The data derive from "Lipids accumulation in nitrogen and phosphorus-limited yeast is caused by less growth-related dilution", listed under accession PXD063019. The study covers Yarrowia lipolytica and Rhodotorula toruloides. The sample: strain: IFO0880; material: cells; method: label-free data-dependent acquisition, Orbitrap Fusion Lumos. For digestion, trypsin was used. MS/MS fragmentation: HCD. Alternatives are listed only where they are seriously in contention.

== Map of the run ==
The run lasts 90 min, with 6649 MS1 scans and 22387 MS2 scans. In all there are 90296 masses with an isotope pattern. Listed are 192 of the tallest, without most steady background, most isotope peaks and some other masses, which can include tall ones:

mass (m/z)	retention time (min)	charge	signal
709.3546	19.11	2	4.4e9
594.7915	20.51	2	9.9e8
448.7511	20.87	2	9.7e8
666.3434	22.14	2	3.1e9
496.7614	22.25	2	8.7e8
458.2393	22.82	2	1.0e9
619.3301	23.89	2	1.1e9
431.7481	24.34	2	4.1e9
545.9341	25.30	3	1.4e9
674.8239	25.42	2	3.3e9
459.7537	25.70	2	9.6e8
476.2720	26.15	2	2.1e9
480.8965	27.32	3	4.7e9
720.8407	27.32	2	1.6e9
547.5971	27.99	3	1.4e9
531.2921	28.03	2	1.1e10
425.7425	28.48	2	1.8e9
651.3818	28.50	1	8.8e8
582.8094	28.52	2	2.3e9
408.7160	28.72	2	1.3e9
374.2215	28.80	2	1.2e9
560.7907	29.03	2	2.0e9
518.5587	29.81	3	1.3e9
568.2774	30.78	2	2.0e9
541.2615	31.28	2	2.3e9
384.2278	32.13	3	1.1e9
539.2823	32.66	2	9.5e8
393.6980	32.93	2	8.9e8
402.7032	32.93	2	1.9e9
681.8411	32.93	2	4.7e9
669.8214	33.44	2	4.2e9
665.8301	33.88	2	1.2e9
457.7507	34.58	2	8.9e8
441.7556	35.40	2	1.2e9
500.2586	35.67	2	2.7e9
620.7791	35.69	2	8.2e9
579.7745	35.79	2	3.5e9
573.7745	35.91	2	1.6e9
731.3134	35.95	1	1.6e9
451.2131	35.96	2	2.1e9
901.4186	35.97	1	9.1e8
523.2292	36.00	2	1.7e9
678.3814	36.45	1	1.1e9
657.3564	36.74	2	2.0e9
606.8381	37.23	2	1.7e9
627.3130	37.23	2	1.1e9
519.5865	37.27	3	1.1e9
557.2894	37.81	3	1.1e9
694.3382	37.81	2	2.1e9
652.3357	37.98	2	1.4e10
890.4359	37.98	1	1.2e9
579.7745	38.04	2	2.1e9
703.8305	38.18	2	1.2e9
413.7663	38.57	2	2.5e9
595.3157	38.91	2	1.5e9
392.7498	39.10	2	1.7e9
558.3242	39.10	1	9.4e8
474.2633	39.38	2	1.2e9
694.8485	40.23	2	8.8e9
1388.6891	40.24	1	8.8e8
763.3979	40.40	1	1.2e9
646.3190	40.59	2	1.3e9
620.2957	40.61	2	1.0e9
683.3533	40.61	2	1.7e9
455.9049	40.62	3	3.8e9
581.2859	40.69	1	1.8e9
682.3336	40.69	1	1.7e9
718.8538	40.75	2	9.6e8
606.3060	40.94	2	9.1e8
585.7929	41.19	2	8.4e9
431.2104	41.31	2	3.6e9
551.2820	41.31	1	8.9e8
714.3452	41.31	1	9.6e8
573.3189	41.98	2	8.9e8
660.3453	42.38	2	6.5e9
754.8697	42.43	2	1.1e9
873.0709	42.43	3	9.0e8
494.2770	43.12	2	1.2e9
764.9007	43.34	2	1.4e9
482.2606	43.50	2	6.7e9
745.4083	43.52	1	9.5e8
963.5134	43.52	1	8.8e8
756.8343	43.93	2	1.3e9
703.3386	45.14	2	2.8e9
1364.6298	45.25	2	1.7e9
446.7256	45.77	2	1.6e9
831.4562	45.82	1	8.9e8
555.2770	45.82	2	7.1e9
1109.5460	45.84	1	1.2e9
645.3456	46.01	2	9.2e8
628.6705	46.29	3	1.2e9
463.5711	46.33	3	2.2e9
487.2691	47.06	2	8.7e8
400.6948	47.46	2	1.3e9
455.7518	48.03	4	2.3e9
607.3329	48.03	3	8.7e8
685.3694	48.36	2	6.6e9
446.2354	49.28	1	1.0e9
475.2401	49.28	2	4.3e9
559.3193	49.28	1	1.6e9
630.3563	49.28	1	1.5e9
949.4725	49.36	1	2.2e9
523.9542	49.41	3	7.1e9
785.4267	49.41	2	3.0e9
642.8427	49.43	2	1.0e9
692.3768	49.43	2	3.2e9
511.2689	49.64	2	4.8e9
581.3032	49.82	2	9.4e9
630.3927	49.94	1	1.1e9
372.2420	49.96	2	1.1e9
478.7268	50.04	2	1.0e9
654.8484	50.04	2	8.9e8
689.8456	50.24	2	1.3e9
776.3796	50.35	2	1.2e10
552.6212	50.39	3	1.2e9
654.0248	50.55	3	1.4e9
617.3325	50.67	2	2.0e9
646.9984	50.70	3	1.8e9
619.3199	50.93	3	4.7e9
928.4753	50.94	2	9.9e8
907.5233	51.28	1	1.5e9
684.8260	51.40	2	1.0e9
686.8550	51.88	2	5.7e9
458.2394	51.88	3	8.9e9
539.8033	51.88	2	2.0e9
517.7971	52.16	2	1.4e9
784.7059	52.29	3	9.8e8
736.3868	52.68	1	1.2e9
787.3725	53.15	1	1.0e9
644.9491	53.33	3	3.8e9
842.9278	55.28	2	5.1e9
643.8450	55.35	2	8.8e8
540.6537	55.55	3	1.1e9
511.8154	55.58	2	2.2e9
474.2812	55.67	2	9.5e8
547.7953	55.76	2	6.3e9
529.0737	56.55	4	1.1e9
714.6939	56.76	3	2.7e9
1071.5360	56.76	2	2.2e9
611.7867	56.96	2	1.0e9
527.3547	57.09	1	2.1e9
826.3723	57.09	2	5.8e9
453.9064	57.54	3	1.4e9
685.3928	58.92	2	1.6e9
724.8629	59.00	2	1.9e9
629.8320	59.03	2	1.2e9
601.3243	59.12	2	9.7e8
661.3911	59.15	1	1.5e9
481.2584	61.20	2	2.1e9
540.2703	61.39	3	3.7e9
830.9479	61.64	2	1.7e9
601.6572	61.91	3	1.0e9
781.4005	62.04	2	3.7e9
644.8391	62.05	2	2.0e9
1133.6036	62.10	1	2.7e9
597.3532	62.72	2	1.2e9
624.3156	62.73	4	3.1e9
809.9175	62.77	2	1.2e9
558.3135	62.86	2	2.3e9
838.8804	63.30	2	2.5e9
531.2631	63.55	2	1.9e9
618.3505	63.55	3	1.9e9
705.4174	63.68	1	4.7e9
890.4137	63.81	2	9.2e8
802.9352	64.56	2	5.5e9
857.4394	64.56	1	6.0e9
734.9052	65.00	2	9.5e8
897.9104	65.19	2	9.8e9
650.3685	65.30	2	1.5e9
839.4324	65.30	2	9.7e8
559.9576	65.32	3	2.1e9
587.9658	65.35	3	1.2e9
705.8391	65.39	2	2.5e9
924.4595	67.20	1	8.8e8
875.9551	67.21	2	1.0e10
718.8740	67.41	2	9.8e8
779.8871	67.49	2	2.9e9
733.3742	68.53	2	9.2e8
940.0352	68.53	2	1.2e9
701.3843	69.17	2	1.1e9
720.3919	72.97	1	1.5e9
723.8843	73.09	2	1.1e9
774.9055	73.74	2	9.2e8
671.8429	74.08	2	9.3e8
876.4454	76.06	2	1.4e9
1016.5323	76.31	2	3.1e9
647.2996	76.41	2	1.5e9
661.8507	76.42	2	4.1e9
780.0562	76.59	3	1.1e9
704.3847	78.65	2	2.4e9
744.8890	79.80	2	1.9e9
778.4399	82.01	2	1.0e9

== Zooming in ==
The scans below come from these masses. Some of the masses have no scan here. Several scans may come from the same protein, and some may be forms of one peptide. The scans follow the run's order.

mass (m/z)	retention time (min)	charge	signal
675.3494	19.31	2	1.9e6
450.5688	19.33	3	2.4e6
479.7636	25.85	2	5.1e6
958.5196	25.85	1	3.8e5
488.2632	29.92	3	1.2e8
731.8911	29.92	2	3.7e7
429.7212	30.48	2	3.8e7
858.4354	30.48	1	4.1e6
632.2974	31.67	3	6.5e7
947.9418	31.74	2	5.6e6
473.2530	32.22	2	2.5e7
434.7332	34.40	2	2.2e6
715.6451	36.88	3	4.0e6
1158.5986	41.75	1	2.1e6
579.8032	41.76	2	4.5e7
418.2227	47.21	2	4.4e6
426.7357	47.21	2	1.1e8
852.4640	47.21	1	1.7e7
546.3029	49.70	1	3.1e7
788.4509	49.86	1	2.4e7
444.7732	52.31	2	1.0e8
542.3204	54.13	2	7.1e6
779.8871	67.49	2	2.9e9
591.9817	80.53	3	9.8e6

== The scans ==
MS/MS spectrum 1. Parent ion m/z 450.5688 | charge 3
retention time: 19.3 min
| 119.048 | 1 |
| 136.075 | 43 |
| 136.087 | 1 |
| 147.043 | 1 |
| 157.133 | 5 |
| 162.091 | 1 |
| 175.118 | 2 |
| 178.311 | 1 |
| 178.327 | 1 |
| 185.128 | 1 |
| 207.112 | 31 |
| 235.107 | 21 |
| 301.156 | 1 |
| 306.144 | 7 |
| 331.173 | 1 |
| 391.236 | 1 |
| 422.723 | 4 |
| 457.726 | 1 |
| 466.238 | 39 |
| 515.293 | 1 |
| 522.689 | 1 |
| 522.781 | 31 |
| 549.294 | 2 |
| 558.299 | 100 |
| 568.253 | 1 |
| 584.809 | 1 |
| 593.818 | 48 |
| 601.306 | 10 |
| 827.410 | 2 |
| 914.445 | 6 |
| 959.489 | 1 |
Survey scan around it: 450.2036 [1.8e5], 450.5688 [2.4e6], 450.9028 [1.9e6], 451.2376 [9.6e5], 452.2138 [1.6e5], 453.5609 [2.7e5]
Peptide: YAAISSRPGQSGR - 99%
From: 40S ribosomal protein S8 (RHTO0S_10e04632g, A0A061BDN5)
Peak annotations:
136.075 imm. Y
157.133 int AI-CO
175.118 y1
185.128 int AI
207.112 a2
235.107 b2
301.156 y6 2+
306.144 b3
331.173 int SSR
422.723 y8 2+
457.726 y9-NH3 2+
466.238 y9 2+
522.781 y10 2+
549.294 y11-H2O 2+
558.299 y11 2+
584.809 y12-H2O 2+
593.818 y12 2+
601.306 y6
827.410 y8-NH3
914.445 y9-NH3

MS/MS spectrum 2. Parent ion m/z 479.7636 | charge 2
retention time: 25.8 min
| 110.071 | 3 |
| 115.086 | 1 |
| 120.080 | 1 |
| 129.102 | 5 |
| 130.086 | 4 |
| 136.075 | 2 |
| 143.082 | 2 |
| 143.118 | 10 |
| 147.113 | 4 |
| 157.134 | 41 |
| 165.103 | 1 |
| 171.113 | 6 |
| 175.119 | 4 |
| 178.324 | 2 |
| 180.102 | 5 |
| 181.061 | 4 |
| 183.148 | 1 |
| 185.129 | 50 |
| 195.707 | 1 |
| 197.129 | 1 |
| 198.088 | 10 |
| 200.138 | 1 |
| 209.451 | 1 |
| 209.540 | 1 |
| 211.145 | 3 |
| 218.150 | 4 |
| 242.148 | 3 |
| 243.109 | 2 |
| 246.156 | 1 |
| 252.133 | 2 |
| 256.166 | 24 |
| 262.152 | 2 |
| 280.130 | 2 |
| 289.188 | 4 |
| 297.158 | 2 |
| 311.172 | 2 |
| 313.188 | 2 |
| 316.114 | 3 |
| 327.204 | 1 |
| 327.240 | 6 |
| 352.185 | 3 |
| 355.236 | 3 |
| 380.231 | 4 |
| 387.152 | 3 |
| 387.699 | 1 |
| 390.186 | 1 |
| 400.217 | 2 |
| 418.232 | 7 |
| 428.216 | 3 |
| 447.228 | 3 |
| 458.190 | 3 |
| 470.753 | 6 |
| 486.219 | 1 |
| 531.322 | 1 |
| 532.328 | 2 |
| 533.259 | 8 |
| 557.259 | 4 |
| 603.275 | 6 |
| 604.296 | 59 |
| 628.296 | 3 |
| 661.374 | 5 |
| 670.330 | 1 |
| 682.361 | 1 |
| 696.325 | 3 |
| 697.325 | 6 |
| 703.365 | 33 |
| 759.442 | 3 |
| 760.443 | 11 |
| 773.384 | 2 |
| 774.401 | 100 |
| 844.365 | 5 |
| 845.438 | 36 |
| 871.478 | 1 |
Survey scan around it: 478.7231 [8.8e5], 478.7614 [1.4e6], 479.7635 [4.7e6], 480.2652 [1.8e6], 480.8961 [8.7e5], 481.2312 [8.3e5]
Peptide: LAAVADEAAK - 99%
From: 40S ribosomal protein S8 (RHTO0S_10e04632g, A0A061BDN5)
Peak annotations:
115.086 int AA-CO
129.102 y1-H2O
130.086 y1-NH3
143.082 int AA
143.118 int AV-CO
147.113 y1
157.134 a2
171.113 int AV
185.129 b2
200.138 y2-H2O
218.150 y2
242.148 int AAV
256.166 b3
289.188 y3
313.188 int AAVA
316.114 int ADE
327.240 a4
352.185 y7 2+
355.236 b4
387.152 int ADEA
387.699 y8 2+
400.217 y4-H2O
418.232 y4
470.753 p-H2O 2+
533.259 y5
604.296 y6
703.365 y7
774.401 y8
845.438 y9

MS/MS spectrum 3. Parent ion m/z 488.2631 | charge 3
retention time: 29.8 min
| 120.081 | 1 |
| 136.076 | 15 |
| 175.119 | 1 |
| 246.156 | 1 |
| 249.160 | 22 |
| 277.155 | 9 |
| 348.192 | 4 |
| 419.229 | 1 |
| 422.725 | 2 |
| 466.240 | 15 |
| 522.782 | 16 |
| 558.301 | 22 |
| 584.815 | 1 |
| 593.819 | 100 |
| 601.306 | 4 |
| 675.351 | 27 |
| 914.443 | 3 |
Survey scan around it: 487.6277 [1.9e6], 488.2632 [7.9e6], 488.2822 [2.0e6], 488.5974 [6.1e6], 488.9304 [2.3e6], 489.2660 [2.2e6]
Relative to scan 1, the neutral mass is about 113.08 Da heavier. Recurring here: scan 1's y1, y6, y8 2+, y9 2+, y10 2+, y11 2+ and y12 2+. Moved by the same mass: that scan's b2 to 348.192 (b3 here), b3 to 419.229 (b4 here).
Peptide: LYAAISSRPGQSGR - 99%
From: 40S ribosomal protein S8 (RHTO0S_10e04632g, A0A061BDN5)
Peak annotations:
136.076 imm. Y
175.119 y1
249.160 a2
277.155 b2
348.192 b3
419.229 b4
422.725 y8 2+
466.240 y9 2+
522.782 y10 2+
558.301 y11 2+
584.815 y12-H2O 2+
593.819 y12 2+
601.306 y6
675.351 y13 2+
914.443 y9-NH3

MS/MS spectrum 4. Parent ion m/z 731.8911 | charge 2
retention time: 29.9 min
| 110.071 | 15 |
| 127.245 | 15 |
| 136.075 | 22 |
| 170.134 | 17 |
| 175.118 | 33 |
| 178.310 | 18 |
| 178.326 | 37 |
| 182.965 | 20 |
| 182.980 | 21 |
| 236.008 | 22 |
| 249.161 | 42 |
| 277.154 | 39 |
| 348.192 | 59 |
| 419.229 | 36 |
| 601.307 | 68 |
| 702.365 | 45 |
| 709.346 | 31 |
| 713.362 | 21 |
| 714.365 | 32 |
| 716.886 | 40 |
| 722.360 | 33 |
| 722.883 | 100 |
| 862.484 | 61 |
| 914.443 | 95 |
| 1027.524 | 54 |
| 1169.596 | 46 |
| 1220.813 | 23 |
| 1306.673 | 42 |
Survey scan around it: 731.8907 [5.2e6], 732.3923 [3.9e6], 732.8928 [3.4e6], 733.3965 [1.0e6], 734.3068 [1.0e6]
The same neutral mass as scan 3, in a different charge state and at about the same time. Recurring here: scan 3's b2, b3, b4, y1 and y6.
Peptide: LYAAISSRPGQSGR - 90%
From: 40S ribosomal protein S8 (RHTO0S_10e04632g, A0A061BDN5)
Peak annotations:
136.075 imm. Y
175.118 y1
249.161 a2
277.154 b2
348.192 b3
419.229 b4
601.307 y6
722.883 p-H2O 2+
862.484 b8
914.443 y9-NH3
1027.524 y10-NH3
1169.596 y12-NH3

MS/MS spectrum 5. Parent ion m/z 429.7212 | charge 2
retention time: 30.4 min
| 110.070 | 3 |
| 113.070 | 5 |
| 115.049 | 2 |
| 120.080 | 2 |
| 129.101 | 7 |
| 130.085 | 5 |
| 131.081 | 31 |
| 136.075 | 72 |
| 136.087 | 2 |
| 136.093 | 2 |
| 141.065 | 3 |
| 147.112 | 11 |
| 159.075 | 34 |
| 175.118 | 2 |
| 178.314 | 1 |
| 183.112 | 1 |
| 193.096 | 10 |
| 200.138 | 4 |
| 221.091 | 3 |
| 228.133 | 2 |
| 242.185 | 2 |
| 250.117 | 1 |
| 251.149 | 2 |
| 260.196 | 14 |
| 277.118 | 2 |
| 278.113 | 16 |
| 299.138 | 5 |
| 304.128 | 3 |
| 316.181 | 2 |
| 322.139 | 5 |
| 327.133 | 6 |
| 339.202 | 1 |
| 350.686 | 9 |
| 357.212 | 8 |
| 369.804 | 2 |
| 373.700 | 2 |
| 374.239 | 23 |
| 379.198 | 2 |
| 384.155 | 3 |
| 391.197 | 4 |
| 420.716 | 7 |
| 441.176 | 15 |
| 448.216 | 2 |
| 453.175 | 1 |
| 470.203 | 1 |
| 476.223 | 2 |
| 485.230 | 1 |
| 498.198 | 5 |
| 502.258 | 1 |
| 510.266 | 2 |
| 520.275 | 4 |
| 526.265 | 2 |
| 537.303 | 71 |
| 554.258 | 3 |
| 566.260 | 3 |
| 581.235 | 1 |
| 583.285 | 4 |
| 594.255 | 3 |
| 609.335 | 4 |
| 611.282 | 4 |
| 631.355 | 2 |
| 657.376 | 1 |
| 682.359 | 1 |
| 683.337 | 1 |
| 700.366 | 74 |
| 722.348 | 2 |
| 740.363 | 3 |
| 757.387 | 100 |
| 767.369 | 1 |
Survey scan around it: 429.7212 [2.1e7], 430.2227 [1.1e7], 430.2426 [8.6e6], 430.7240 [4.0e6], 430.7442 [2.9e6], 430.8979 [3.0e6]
Peptide: TGYYNLK - 99%
From: AP-1 complex subunit gamma (FGENESH: predicted gene_10.167, A0A0K3CII3)
Peak annotations:
129.101 y1-H2O
130.085 y1-NH3
131.081 a2
136.075 imm. Y
141.065 b2-H2O
147.112 y1
159.075 b2
193.096 int GY-CO
200.138 int NL-CO
221.091 int GY
228.133 int NL
242.185 y2-H2O
250.117 int YN-CO
260.196 y2
278.113 int YN
299.138 int YY-CO
304.128 b3-H2O
322.139 b3
327.133 int YY
350.686 y5 2+
357.212 y3-NH3
374.239 y3
379.198 y6 2+
384.155 int GYY
391.197 int YNL
420.716 p-H2O 2+
441.176 int YYN
498.198 int GYYN
520.275 y4-NH3
537.303 y4
554.258 int YYNL
581.235 b5-H2O
683.337 y5-NH3
700.366 y5
740.363 y6-NH3
757.387 y6

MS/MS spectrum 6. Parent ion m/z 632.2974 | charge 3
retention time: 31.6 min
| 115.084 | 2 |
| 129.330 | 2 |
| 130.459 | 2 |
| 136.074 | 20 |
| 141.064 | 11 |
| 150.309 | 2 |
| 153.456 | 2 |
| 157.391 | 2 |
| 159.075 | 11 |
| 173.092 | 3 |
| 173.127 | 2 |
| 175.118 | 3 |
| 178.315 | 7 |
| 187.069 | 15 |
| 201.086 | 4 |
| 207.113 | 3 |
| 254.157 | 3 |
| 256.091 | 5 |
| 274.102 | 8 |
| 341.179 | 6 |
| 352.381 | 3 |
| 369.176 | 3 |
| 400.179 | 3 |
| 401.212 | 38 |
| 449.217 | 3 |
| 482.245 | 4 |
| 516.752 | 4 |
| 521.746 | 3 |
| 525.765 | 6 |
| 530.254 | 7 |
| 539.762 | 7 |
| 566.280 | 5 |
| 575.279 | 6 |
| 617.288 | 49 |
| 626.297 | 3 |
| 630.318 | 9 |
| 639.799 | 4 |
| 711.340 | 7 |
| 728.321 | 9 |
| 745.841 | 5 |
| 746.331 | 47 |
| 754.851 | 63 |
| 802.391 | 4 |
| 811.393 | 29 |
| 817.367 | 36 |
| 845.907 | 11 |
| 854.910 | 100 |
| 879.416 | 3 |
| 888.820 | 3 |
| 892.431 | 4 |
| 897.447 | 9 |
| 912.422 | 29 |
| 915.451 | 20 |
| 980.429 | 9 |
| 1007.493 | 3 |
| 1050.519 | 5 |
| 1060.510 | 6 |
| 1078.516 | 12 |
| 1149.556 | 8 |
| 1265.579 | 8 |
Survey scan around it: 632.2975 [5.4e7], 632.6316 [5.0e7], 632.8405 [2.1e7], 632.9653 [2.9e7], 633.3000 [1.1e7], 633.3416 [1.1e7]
Peptide: ADSLSRPSTYAESEPRE - 99%
From: Carbonic anhydrase (FGENESH: predicted gene_2.588, A0A0K3C9H9)
Peak annotations:
136.074 imm. Y
159.075 a2
173.092 int AE-CO
187.069 b2
201.086 int AE
256.091 b3-H2O
274.102 b3
369.176 b4-H2O
400.179 y7-H2O 2+
401.212 y3
530.254 y4
539.762 b10 2+
566.280 b11-H2O 2+
575.279 b11 2+
617.288 y5
626.297 p-H2O 3+
630.318 b6
639.799 b12 2+
711.340 y12 2+
728.321 y6-H2O
745.841 y13-H2O 2+
746.331 y6
754.851 y13 2+
802.391 y14-H2O 2+
811.393 y14 2+
817.367 y7
845.907 y15-H2O 2+
854.910 y15 2+
897.447 b9-H2O
912.422 y16 2+
915.451 b9
980.429 y8
1050.519 a10
1060.510 b10-H2O
1078.516 b10
1149.556 b11

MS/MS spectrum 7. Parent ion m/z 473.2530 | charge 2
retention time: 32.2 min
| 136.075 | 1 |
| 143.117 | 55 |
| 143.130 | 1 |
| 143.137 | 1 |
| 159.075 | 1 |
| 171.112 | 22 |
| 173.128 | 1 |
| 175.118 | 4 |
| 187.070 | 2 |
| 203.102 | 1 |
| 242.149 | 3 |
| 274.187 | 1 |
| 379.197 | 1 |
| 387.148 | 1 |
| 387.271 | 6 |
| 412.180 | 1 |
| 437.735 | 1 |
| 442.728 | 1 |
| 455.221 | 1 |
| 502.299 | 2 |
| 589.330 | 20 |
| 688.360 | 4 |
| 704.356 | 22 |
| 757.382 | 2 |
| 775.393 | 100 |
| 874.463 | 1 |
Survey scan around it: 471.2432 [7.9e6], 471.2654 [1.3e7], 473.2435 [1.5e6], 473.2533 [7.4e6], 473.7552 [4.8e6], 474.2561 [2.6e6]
Peptide: AVADSDLVR - 65% / AVADSDIVR - 35%
Mass alone cannot separate the I and L versions.
From: Carbonic anhydrase (FGENESH: predicted gene_2.588, A0A0K3C9H9)
Peak annotations, assuming the first:
143.117 a2
159.075 int AD-CO
171.112 b2
175.118 y1
187.070 int AD
242.149 b3
274.187 y2
379.197 y7-H2O 2+
387.271 y3
437.735 y8 2+
502.299 y4
589.330 y5
704.356 y6
757.382 y7-H2O
775.393 y7
874.463 y8

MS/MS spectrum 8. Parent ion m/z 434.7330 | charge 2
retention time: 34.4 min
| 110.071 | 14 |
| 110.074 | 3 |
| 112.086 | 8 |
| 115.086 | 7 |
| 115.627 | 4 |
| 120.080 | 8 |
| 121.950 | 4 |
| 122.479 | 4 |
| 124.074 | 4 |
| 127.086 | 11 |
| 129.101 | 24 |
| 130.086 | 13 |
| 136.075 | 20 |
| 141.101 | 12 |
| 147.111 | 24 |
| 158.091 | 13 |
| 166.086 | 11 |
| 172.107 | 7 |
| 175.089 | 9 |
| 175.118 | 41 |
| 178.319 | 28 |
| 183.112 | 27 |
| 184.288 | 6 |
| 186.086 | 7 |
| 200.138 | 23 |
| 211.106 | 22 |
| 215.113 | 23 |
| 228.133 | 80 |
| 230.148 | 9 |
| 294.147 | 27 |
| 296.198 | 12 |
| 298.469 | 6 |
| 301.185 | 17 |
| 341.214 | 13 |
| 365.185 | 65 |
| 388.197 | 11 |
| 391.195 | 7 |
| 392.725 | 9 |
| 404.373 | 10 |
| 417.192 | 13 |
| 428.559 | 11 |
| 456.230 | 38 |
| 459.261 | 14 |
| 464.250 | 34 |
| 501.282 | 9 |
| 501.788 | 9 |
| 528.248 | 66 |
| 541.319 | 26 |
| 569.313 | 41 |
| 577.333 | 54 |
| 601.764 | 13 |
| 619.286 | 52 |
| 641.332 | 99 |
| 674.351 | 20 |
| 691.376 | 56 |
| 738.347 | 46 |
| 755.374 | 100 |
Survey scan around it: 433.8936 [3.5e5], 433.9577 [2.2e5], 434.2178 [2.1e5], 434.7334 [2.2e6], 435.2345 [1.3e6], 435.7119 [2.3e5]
Peptide: INLYAM[+15.9949]K - 99%
From: Proteasome subunit beta (AAT19DRAFT_13129, A0A061AVP2)
Peak annotations:
129.101 y1-H2O
130.086 y1-NH3
136.075 imm. Y
147.111 y1
200.138 a2
211.106 b2-NH3
228.133 b2
230.148 y2-CH4SO
294.147 y2
301.185 y3-CH4SO
341.214 b3
365.185 y3
391.195 int NLY
464.250 y4-CH4SO
528.248 y4
577.333 y5-CH4SO
641.332 y5
691.376 y6-CH4SO
738.347 y6-NH3
755.374 y6

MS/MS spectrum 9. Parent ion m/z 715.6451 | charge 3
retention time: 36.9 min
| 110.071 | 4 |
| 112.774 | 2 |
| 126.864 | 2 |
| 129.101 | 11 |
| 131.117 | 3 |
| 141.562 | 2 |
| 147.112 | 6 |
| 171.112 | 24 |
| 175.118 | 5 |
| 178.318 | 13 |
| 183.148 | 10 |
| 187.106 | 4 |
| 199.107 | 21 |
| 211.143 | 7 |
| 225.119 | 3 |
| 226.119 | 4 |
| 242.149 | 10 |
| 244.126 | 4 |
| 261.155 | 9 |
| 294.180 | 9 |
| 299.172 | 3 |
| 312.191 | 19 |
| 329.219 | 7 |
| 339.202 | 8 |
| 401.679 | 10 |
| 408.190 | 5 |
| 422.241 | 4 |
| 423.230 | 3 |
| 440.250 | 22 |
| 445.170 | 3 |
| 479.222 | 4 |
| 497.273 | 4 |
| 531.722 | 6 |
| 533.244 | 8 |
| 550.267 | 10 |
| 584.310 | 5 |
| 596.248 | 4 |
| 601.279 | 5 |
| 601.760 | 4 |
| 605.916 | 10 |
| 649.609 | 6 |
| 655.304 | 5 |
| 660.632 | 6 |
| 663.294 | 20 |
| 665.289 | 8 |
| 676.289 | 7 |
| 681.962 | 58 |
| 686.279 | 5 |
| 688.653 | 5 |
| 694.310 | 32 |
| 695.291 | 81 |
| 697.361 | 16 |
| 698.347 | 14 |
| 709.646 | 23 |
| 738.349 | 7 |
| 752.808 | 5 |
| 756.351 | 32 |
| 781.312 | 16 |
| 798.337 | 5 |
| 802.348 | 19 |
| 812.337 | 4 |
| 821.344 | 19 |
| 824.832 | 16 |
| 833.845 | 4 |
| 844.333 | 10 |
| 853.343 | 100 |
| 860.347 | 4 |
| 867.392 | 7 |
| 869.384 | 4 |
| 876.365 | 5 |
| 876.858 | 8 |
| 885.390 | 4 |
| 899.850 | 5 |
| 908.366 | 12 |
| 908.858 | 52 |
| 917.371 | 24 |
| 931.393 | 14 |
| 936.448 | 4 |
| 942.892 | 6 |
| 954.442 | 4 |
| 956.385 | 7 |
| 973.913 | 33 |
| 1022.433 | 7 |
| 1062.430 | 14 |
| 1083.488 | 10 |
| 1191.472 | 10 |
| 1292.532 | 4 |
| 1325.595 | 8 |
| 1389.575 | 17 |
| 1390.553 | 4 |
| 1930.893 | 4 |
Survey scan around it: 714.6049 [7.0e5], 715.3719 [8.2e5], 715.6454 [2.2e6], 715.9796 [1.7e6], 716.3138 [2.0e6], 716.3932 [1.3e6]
Peptide: TPLQGSGDPTEMEHDAAM[+15.9949]NK - 99%
From: RHTO0S04e08196g1_1 (RHTO0S_04e08196g, A0A061AQ72)
Peak annotations:
110.071 imm. H
129.101 y1-H2O
147.112 y1
171.112 a2
183.148 int PL-CO
199.107 b2
211.143 int PL
242.149 int LQ
244.126 y2-NH3
261.155 y2
294.180 b3-H2O
299.172 int LQG
312.191 b3
339.202 int PLQ
401.679 y7 2+
408.190 y3
422.241 b4-H2O
423.230 b4-NH3
440.250 b4
479.222 y4
497.273 b5
531.722 y9 2+
533.244 y5-NH3
550.267 y5
584.310 b6
596.248 y10 2+
649.609 y18 3+
663.294 y12-CH4SO 2+
665.289 y6
681.962 y19 3+
686.279 y12-H2O 2+
694.310 p-CH4SO 3+
695.291 y12 2+
709.646 p-H2O 3+
738.349 b8-H2O
752.808 y13 2+
756.351 b8
781.312 y14 2+
798.337 b15 2+
802.348 y7
821.344 y16-CH4SO 2+
824.832 y15 2+
833.845 b16 2+
844.333 y16-H2O 2+
853.343 y16 2+
867.392 y8-CH4SO
869.384 b17 2+
908.366 y17-H2O 2+
908.858 y17-NH3 2+
917.371 y17 2+
931.393 y8
936.448 b10-H2O
942.892 b18 2+
954.442 b10
973.913 y18 2+
1022.433 y19 2+
1062.430 y9
1083.488 b11
1191.472 y10
1292.532 y11
1389.575 y12

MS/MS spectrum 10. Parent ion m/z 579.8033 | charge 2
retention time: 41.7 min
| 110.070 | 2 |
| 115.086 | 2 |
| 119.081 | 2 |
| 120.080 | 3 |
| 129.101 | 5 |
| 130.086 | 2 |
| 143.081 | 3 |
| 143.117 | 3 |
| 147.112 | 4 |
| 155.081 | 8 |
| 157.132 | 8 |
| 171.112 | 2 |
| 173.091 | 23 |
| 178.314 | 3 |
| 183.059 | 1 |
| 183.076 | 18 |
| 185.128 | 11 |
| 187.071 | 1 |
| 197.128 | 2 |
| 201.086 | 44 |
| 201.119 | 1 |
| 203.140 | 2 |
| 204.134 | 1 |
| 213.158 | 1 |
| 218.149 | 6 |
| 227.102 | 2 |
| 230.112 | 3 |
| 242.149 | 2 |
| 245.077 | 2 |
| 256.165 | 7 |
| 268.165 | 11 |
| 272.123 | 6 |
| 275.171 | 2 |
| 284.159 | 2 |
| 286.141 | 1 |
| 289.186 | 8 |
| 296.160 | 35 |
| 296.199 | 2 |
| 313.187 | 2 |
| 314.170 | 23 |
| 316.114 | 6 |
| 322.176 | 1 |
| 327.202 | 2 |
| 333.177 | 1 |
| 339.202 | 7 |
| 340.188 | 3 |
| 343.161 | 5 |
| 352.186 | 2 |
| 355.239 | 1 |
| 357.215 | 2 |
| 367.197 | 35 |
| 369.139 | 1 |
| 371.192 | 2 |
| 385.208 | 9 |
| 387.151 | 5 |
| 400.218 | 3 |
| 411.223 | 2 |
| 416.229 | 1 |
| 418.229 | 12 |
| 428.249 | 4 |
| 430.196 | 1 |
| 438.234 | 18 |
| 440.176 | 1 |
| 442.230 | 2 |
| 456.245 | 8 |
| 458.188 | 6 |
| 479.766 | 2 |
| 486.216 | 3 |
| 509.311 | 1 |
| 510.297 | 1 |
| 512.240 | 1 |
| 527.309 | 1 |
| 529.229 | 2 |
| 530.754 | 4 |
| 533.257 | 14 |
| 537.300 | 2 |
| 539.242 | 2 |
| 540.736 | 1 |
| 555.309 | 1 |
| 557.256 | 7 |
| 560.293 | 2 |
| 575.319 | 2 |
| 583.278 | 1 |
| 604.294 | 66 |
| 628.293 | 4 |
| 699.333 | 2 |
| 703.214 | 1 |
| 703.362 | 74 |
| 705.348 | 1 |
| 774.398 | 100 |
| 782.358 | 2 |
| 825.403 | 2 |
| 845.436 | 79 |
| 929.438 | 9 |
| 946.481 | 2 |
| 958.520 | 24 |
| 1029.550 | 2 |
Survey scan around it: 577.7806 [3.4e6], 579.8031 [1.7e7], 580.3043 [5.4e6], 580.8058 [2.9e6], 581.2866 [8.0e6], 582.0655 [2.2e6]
Relative to scan 2, the neutral mass is about 200.08 Da heavier. Shared peaks include scan 2's y3, y4, y5, y6, y7, y7 2+, y8 and y9. Shifted by that mass: scan 2's b2 to 385.208 (b4 here), b3 to 456.245 (b5 here), b4 to 555.309 (b6 here).
Peptide: EALAAVADEAAK - 99%
From: 40S ribosomal protein S8 (RHTO0S_10e04632g, A0A061BDN5)
Peak annotations:
115.086 int AA-CO
129.101 y1-H2O
130.086 y1-NH3
143.081 int AA
143.117 int AV-CO
147.112 y1
157.132 int AL-CO
171.112 int AV
173.091 a2
183.076 b2-H2O
185.128 int AL
187.071 int AD
201.086 b2
218.149 y2
242.149 int AAV
245.077 int DE
256.165 int ALA
272.123 int EAA
286.141 int VAD
289.186 y3
296.160 b3-H2O
313.187 int AAVA
314.170 b3
316.114 int ADE
327.202 int ALAA
352.186 y7 2+
357.215 a4
367.197 b4-H2O
385.208 b4
387.151 int ADEA
400.218 y4-H2O
418.229 y4
428.249 a5
438.234 b5-H2O
456.245 b5
479.766 y10 2+
533.257 y5
537.300 b6-H2O
555.309 b6
604.294 y6
703.362 y7
774.398 y8
845.436 y9
958.520 y10
1029.550 y11

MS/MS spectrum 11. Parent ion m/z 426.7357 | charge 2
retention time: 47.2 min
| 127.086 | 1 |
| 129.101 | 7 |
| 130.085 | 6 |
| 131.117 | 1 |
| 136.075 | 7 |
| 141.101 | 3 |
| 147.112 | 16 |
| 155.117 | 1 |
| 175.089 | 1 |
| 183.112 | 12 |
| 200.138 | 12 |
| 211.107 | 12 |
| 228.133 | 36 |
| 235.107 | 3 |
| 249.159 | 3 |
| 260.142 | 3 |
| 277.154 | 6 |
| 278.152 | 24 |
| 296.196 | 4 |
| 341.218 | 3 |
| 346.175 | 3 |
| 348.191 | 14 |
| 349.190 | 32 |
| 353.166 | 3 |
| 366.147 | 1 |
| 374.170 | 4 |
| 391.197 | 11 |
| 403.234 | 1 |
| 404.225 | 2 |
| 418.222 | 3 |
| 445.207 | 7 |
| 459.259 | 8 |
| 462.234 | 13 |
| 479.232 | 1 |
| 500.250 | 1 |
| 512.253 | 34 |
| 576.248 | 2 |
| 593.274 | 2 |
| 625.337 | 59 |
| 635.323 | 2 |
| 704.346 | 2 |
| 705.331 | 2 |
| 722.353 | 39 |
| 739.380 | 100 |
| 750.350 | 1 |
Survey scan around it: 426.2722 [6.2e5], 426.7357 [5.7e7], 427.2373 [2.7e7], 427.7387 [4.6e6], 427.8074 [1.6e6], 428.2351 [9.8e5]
Compared with scan 8, the neutral mass is about 15.99 Da lighter. Shared peaks include that scan's b2, b3 and y1. Shifted by that mass: that scan's y2 to 278.152, y3 to 349.190, y4 to 512.253, y5 to 625.337, y6 to 739.380.
Peptide: INLYAMK - 99%
From: Proteasome subunit beta (AAT19DRAFT_13129, A0A061AVP2)
Peak annotations:
129.101 y1-H2O
130.085 y1-NH3
136.075 imm. Y
147.112 y1
200.138 a2
211.107 b2-NH3
228.133 b2
235.107 int YA
249.159 int LY-CO
260.142 y2-H2O
277.154 int LY
278.152 y2
341.218 b3
348.191 int LYA
349.190 y3
366.147 int YAM
391.197 int NLY
418.222 p-NH3 2+
462.234 int NLYA
479.232 int LYAM
512.253 y4
625.337 y5
722.353 y6-NH3
739.380 y6

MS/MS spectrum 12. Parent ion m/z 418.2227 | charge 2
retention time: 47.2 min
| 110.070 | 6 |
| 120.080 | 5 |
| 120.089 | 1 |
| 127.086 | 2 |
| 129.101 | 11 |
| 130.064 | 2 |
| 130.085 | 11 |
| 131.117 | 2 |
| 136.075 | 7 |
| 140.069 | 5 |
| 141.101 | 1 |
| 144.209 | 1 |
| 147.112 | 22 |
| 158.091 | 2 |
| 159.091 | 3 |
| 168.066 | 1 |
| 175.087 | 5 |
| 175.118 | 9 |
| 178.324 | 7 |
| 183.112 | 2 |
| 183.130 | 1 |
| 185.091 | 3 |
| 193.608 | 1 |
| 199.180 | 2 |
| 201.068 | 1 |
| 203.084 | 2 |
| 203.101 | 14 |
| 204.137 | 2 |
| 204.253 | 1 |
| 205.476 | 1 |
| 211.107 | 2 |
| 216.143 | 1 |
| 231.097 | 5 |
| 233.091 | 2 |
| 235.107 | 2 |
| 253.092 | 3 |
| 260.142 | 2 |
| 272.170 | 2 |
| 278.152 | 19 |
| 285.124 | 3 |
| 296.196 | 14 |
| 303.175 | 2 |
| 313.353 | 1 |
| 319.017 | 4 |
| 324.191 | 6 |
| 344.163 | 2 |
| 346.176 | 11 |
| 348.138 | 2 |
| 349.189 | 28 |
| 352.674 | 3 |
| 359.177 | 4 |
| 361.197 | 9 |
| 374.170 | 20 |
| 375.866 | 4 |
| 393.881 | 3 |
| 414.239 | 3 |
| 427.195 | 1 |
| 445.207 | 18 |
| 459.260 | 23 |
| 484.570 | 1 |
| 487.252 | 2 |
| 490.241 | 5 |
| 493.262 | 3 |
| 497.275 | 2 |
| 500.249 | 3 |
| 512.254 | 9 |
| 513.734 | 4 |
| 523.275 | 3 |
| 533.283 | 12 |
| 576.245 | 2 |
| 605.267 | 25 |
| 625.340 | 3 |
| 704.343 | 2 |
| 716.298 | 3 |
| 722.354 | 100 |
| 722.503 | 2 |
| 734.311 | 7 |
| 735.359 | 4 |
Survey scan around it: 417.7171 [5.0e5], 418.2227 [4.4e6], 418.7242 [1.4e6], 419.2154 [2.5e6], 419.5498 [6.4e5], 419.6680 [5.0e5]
Against scan 11, this peptide measures about 17.03 Da lighter. Shared peaks include scan 11's y1, y2, y3, y4 and y5. Moved by the same mass: scan 11's b2 to 211.107, b3 to 324.191, y6 to 722.354.
Peptide: IN[-17.0265]LYAMK - 75%
From: Proteasome subunit beta (AAT19DRAFT_13129, A0A061AVP2), if the peptide is right
Peak annotations:
129.101 y1-H2O
130.085 y1-NH3
136.075 imm. Y
147.112 y1
183.112 a2
203.084 int AM
211.107 b2
235.107 int YA
260.142 y2-H2O
278.152 y2
296.196 a3
324.191 b3
349.189 y3
374.170 int N[-17.0265]LY
445.207 int N[-17.0265]LYA
459.260 a4
487.252 b4
512.254 y4
625.340 y5
722.354 y6

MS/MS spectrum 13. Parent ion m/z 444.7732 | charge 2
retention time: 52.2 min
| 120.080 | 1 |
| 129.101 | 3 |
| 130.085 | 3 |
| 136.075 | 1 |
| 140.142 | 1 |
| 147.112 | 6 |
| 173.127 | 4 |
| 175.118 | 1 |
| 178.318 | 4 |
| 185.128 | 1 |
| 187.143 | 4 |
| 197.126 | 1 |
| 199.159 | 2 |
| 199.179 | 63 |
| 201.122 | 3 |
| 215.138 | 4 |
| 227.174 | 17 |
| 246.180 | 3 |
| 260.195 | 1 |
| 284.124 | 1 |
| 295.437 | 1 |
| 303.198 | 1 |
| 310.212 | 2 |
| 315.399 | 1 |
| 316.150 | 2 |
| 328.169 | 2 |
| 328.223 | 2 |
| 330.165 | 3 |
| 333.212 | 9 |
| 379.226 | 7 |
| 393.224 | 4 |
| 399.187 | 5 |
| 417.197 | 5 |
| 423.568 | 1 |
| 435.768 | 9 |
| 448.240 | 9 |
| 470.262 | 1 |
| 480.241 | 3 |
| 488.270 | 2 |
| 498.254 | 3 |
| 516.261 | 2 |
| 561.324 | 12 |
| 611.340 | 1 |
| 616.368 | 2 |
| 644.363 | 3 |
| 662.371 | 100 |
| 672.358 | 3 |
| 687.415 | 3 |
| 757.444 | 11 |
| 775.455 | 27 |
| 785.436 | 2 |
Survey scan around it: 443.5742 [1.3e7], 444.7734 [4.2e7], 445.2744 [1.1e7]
Peptide: LLTLDSVK - 99%
From: AP-1 complex subunit gamma (FGENESH: predicted gene_10.167, A0A0K3CII3)
Peak annotations:
129.101 y1-H2O
130.085 y1-NH3
147.112 y1
187.143 int LT-CO
199.179 a2
215.138 int LT
227.174 b2
246.180 y2
310.212 b3-H2O
316.150 int LDS
328.223 b3
330.165 int TLD
333.212 y3
379.226 y7-H2O 2+
417.197 int TLDS
435.768 p-H2O 2+
448.240 y4
561.324 y5
644.363 y6-H2O
662.371 y6
757.444 y7-H2O
775.455 y7

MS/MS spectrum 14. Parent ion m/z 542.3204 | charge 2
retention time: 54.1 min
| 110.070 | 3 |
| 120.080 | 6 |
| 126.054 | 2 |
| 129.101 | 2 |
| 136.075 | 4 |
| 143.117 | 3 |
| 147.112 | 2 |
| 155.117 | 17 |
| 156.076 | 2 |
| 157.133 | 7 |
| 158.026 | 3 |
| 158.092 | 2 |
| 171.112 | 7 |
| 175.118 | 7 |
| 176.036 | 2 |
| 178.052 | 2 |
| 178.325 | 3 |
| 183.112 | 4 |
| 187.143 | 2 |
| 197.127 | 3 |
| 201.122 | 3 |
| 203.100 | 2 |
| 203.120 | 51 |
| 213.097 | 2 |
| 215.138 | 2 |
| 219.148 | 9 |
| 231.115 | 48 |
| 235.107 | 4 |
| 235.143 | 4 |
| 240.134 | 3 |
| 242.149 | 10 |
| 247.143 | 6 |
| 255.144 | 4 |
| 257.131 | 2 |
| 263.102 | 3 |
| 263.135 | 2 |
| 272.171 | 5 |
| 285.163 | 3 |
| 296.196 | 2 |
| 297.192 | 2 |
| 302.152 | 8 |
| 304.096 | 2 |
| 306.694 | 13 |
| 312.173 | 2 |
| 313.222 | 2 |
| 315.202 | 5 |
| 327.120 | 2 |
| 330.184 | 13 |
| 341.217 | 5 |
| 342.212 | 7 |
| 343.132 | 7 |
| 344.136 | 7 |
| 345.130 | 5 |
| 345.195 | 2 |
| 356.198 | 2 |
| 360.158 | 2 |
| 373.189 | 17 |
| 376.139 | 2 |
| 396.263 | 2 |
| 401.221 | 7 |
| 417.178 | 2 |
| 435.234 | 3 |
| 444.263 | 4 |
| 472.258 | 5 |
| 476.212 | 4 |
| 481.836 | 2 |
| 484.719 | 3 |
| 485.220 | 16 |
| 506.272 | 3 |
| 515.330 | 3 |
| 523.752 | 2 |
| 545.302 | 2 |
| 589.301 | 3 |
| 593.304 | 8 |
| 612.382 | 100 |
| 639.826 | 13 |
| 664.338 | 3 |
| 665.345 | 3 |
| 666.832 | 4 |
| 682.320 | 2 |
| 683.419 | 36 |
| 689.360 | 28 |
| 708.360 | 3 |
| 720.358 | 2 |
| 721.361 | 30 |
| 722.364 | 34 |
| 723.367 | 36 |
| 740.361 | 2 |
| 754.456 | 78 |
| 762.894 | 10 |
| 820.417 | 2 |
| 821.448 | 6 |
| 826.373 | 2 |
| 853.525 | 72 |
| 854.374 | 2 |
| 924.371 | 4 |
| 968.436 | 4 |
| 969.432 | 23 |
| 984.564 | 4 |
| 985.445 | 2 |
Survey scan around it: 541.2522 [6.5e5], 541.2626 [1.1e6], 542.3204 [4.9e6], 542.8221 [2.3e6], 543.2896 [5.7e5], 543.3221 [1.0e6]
Peptide: VMVAAPGALVR - 99%
From: AP-1 complex subunit gamma (FGENESH: predicted gene_10.167, A0A0K3CII3)
Peak annotations:
143.117 int VA-CO
158.092 y1-NH3
171.112 int VA
175.118 y1
203.120 a2
231.115 b2
240.134 int AAP
242.149 int VAA
302.152 int MVA
306.694 y6 2+
312.173 b3-H2O
330.184 b3
341.217 int GALV
342.212 y7 2+
373.189 int MVAA
401.221 b4
444.263 a5
472.258 b5
515.330 y5
612.382 y6
683.419 y7
754.456 y8
853.525 y9
984.564 y10

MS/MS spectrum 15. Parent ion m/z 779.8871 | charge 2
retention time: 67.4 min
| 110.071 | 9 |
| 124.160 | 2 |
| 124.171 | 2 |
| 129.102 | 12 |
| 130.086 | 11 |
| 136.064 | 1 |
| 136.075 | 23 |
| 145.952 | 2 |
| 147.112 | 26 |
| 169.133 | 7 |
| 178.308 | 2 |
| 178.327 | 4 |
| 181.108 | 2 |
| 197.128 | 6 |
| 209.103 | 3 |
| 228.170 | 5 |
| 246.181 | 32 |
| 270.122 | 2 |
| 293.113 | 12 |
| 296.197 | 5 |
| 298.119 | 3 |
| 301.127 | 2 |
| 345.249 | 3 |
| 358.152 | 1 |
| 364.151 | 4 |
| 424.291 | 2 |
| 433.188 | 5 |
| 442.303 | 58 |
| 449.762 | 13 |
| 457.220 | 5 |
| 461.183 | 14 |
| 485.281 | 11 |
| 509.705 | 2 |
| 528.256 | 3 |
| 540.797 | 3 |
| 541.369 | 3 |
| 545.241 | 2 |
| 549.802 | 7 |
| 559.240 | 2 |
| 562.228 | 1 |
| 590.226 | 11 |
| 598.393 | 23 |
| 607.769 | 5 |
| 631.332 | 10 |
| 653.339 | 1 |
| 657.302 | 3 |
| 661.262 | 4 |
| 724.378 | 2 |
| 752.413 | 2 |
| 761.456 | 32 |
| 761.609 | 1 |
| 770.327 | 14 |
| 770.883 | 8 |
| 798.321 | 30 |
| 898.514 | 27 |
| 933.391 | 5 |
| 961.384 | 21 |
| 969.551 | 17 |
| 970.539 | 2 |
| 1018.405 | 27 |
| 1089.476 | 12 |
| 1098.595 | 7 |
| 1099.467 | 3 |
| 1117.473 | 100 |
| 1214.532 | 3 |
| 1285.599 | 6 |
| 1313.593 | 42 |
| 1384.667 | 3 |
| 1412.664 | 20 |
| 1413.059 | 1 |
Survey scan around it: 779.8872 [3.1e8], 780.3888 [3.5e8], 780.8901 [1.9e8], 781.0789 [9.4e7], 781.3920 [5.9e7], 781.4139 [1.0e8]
Peptide: [-17.0265]-QWYEAHYGVPVVK - 99%
From: 40S ribosomal protein S8 (RHTO0S_10e04632g, A0A061BDN5)
Peak annotations:
110.071 imm. H
129.102 y1-H2O
130.086 y1-NH3
136.075 imm. Y
147.112 y1
169.133 int VP-CO
181.108 int AH-CO
197.128 int VP
209.103 int AH
228.170 y2-H2O
246.181 y2
270.122 a2
293.113 int YE
296.197 int VPV
298.119 b2
301.127 int HY
345.249 y3
358.152 int HYG
364.151 int YEA
424.291 y4-H2O
433.188 a3
442.303 y4
449.762 y8 2+
457.220 int HYGV
461.183 b3
485.281 y9 2+
509.705 b8 2+
540.797 y10-H2O 2+
541.369 y5
549.802 y10 2+
559.240 b9 2+
562.228 a4
590.226 b4
598.393 y6
607.769 b10 2+
631.332 y11 2+
657.302 b11 2+
661.262 b5
724.378 y12 2+
761.456 y7
770.327 a6
770.883 p-H2O 2+
798.321 b6
898.514 y8
933.391 a7
961.384 b7
969.551 y9
1018.405 b8
1089.476 a9
1098.595 y10
1099.467 b9-H2O
1117.473 b9
1214.532 b10
1285.599 a11
1313.593 b11
1384.667 a12
1412.664 b12

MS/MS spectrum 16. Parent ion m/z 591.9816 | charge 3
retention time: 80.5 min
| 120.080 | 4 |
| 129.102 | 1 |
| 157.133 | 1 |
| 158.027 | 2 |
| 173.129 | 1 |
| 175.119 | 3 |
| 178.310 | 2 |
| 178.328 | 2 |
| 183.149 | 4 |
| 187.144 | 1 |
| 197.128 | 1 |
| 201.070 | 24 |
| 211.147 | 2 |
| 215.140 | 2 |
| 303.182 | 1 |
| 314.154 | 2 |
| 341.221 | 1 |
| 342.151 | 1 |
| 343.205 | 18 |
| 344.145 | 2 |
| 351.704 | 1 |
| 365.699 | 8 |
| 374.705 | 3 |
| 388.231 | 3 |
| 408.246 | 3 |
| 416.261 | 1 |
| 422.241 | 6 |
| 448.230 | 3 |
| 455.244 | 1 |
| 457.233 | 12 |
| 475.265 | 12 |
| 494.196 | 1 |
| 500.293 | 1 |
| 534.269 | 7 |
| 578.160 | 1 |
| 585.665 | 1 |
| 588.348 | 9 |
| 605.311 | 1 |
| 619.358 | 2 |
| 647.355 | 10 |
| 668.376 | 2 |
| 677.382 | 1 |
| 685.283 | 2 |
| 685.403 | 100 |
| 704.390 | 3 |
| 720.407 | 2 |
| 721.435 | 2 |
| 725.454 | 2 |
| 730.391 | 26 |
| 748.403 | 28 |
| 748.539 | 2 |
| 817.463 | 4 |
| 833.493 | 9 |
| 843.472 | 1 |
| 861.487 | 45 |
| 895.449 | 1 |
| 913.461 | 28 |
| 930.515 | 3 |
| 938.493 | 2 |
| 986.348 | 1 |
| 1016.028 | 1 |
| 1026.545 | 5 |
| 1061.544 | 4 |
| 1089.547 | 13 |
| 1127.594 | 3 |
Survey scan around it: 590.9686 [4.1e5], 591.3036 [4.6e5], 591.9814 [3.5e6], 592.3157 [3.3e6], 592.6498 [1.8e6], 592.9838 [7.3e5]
Peptide: RETFLTLC[+125.0477]PLSNVR - 99%
From: Adenine deaminase (FGENESH: predicted gene_9.407, A0A0K3CL68)
Peak annotations:
120.080 imm. F
175.119 y1
183.149 int PL-CO
187.144 int LT-CO
197.128 int LT-H2O
211.147 int PL
215.140 int LT
314.154 int LC[+125.0477]-CO
342.151 int LC[+125.0477]
343.205 y6 2+
365.699 b6-H2O 2+
374.705 b6 2+
388.231 y3
422.241 b7-H2O 2+
448.230 y7-H2O 2+
457.233 y7 2+
475.265 y4
534.269 b4
588.348 y5
619.358 a5
647.355 b5
668.376 y6-NH3
685.403 y6
720.407 a6
730.391 b6-H2O
748.403 b6
833.493 a7
843.472 b7-H2O
861.487 b7
895.449 y7-H2O
913.461 y7
1026.545 y8
1061.544 a8
1089.547 b8
1127.594 y9

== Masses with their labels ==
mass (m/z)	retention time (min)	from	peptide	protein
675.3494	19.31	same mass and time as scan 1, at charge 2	YAAISSRPGQSGR	40S ribosomal protein S8 (A0A061BDN5)
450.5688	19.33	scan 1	YAAISSRPGQSGR	40S ribosomal protein S8 (A0A061BDN5)
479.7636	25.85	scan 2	LAAVADEAAK	40S ribosomal protein S8 (A0A061BDN5)
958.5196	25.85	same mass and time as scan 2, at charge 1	LAAVADEAAK	40S ribosomal protein S8 (A0A061BDN5)
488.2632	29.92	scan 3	LYAAISSRPGQSGR	40S ribosomal protein S8 (A0A061BDN5)
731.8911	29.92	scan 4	LYAAISSRPGQSGR	40S ribosomal protein S8 (A0A061BDN5)
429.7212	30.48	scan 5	TGYYNLK	AP-1 complex subunit gamma (A0A0K3CII3)
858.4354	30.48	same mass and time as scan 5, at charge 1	TGYYNLK	AP-1 complex subunit gamma (A0A0K3CII3)
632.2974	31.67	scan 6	ADSLSRPSTYAESEPRE	Carbonic anhydrase (A0A0K3C9H9)
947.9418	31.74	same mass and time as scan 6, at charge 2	ADSLSRPSTYAESEPRE	Carbonic anhydrase (A0A0K3C9H9)
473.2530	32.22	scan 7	AVADSDLVR (I or L uncertain)	Carbonic anhydrase (A0A0K3C9H9)
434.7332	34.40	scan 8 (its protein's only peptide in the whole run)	INLYAM[+15.9949]K	Proteasome subunit beta (A0A061AVP2) (rests on one peptide)
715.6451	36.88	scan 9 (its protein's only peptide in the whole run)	TPLQGSGDPTEMEHDAAM[+15.9949]NK	RHTO0S04e08196g1_1 (A0A061AQ72) (rests on one peptide)
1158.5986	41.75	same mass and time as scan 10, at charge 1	EALAAVADEAAK	40S ribosomal protein S8 (A0A061BDN5)
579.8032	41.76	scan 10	EALAAVADEAAK	40S ribosomal protein S8 (A0A061BDN5)
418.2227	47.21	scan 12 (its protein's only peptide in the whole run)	IN[-17.0265]LYAMK (uncertain)	Proteasome subunit beta (A0A061AVP2), if the peptide is right (rests on one peptide)
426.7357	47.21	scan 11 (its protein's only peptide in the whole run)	INLYAMK	Proteasome subunit beta (A0A061AVP2) (rests on one peptide)
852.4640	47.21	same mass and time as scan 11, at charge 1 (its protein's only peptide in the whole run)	INLYAMK	Proteasome subunit beta (A0A061AVP2) (rests on one peptide)
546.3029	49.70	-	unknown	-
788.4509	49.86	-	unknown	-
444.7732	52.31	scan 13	LLTLDSVK	AP-1 complex subunit gamma (A0A0K3CII3)
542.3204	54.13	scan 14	VMVAAPGALVR	AP-1 complex subunit gamma (A0A0K3CII3)
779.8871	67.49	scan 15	[-17.0265]-QWYEAHYGVPVVK	40S ribosomal protein S8 (A0A061BDN5)
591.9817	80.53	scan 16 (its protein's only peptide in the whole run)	RETFLTLC[+125.0477]PLSNVR	Adenine deaminase (A0A0K3CL68) (rests on one peptide)

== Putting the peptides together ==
- Scans 1, 2, 3, 4, 10 and 15: 5 peptides of 40S ribosomal protein S8 (RHTO0S_10e04632g, A0A061BDN5). These scans cover residues 111-123, 129-140 and 171-184 of its 212 residues.
- Scans 5, 13 and 14: 3 peptides of AP-1 complex subunit gamma (FGENESH: predicted gene_10.167, A0A0K3CII3). These scans cover residues 2-8, 579-586 and 809-819 of its 849 residues.
- Scans 6 and 7: 2 peptides of Carbonic anhydrase (FGENESH: predicted gene_2.588, A0A0K3C9H9). These scans cover residues 182-190 and 227-243 of its 243 residues.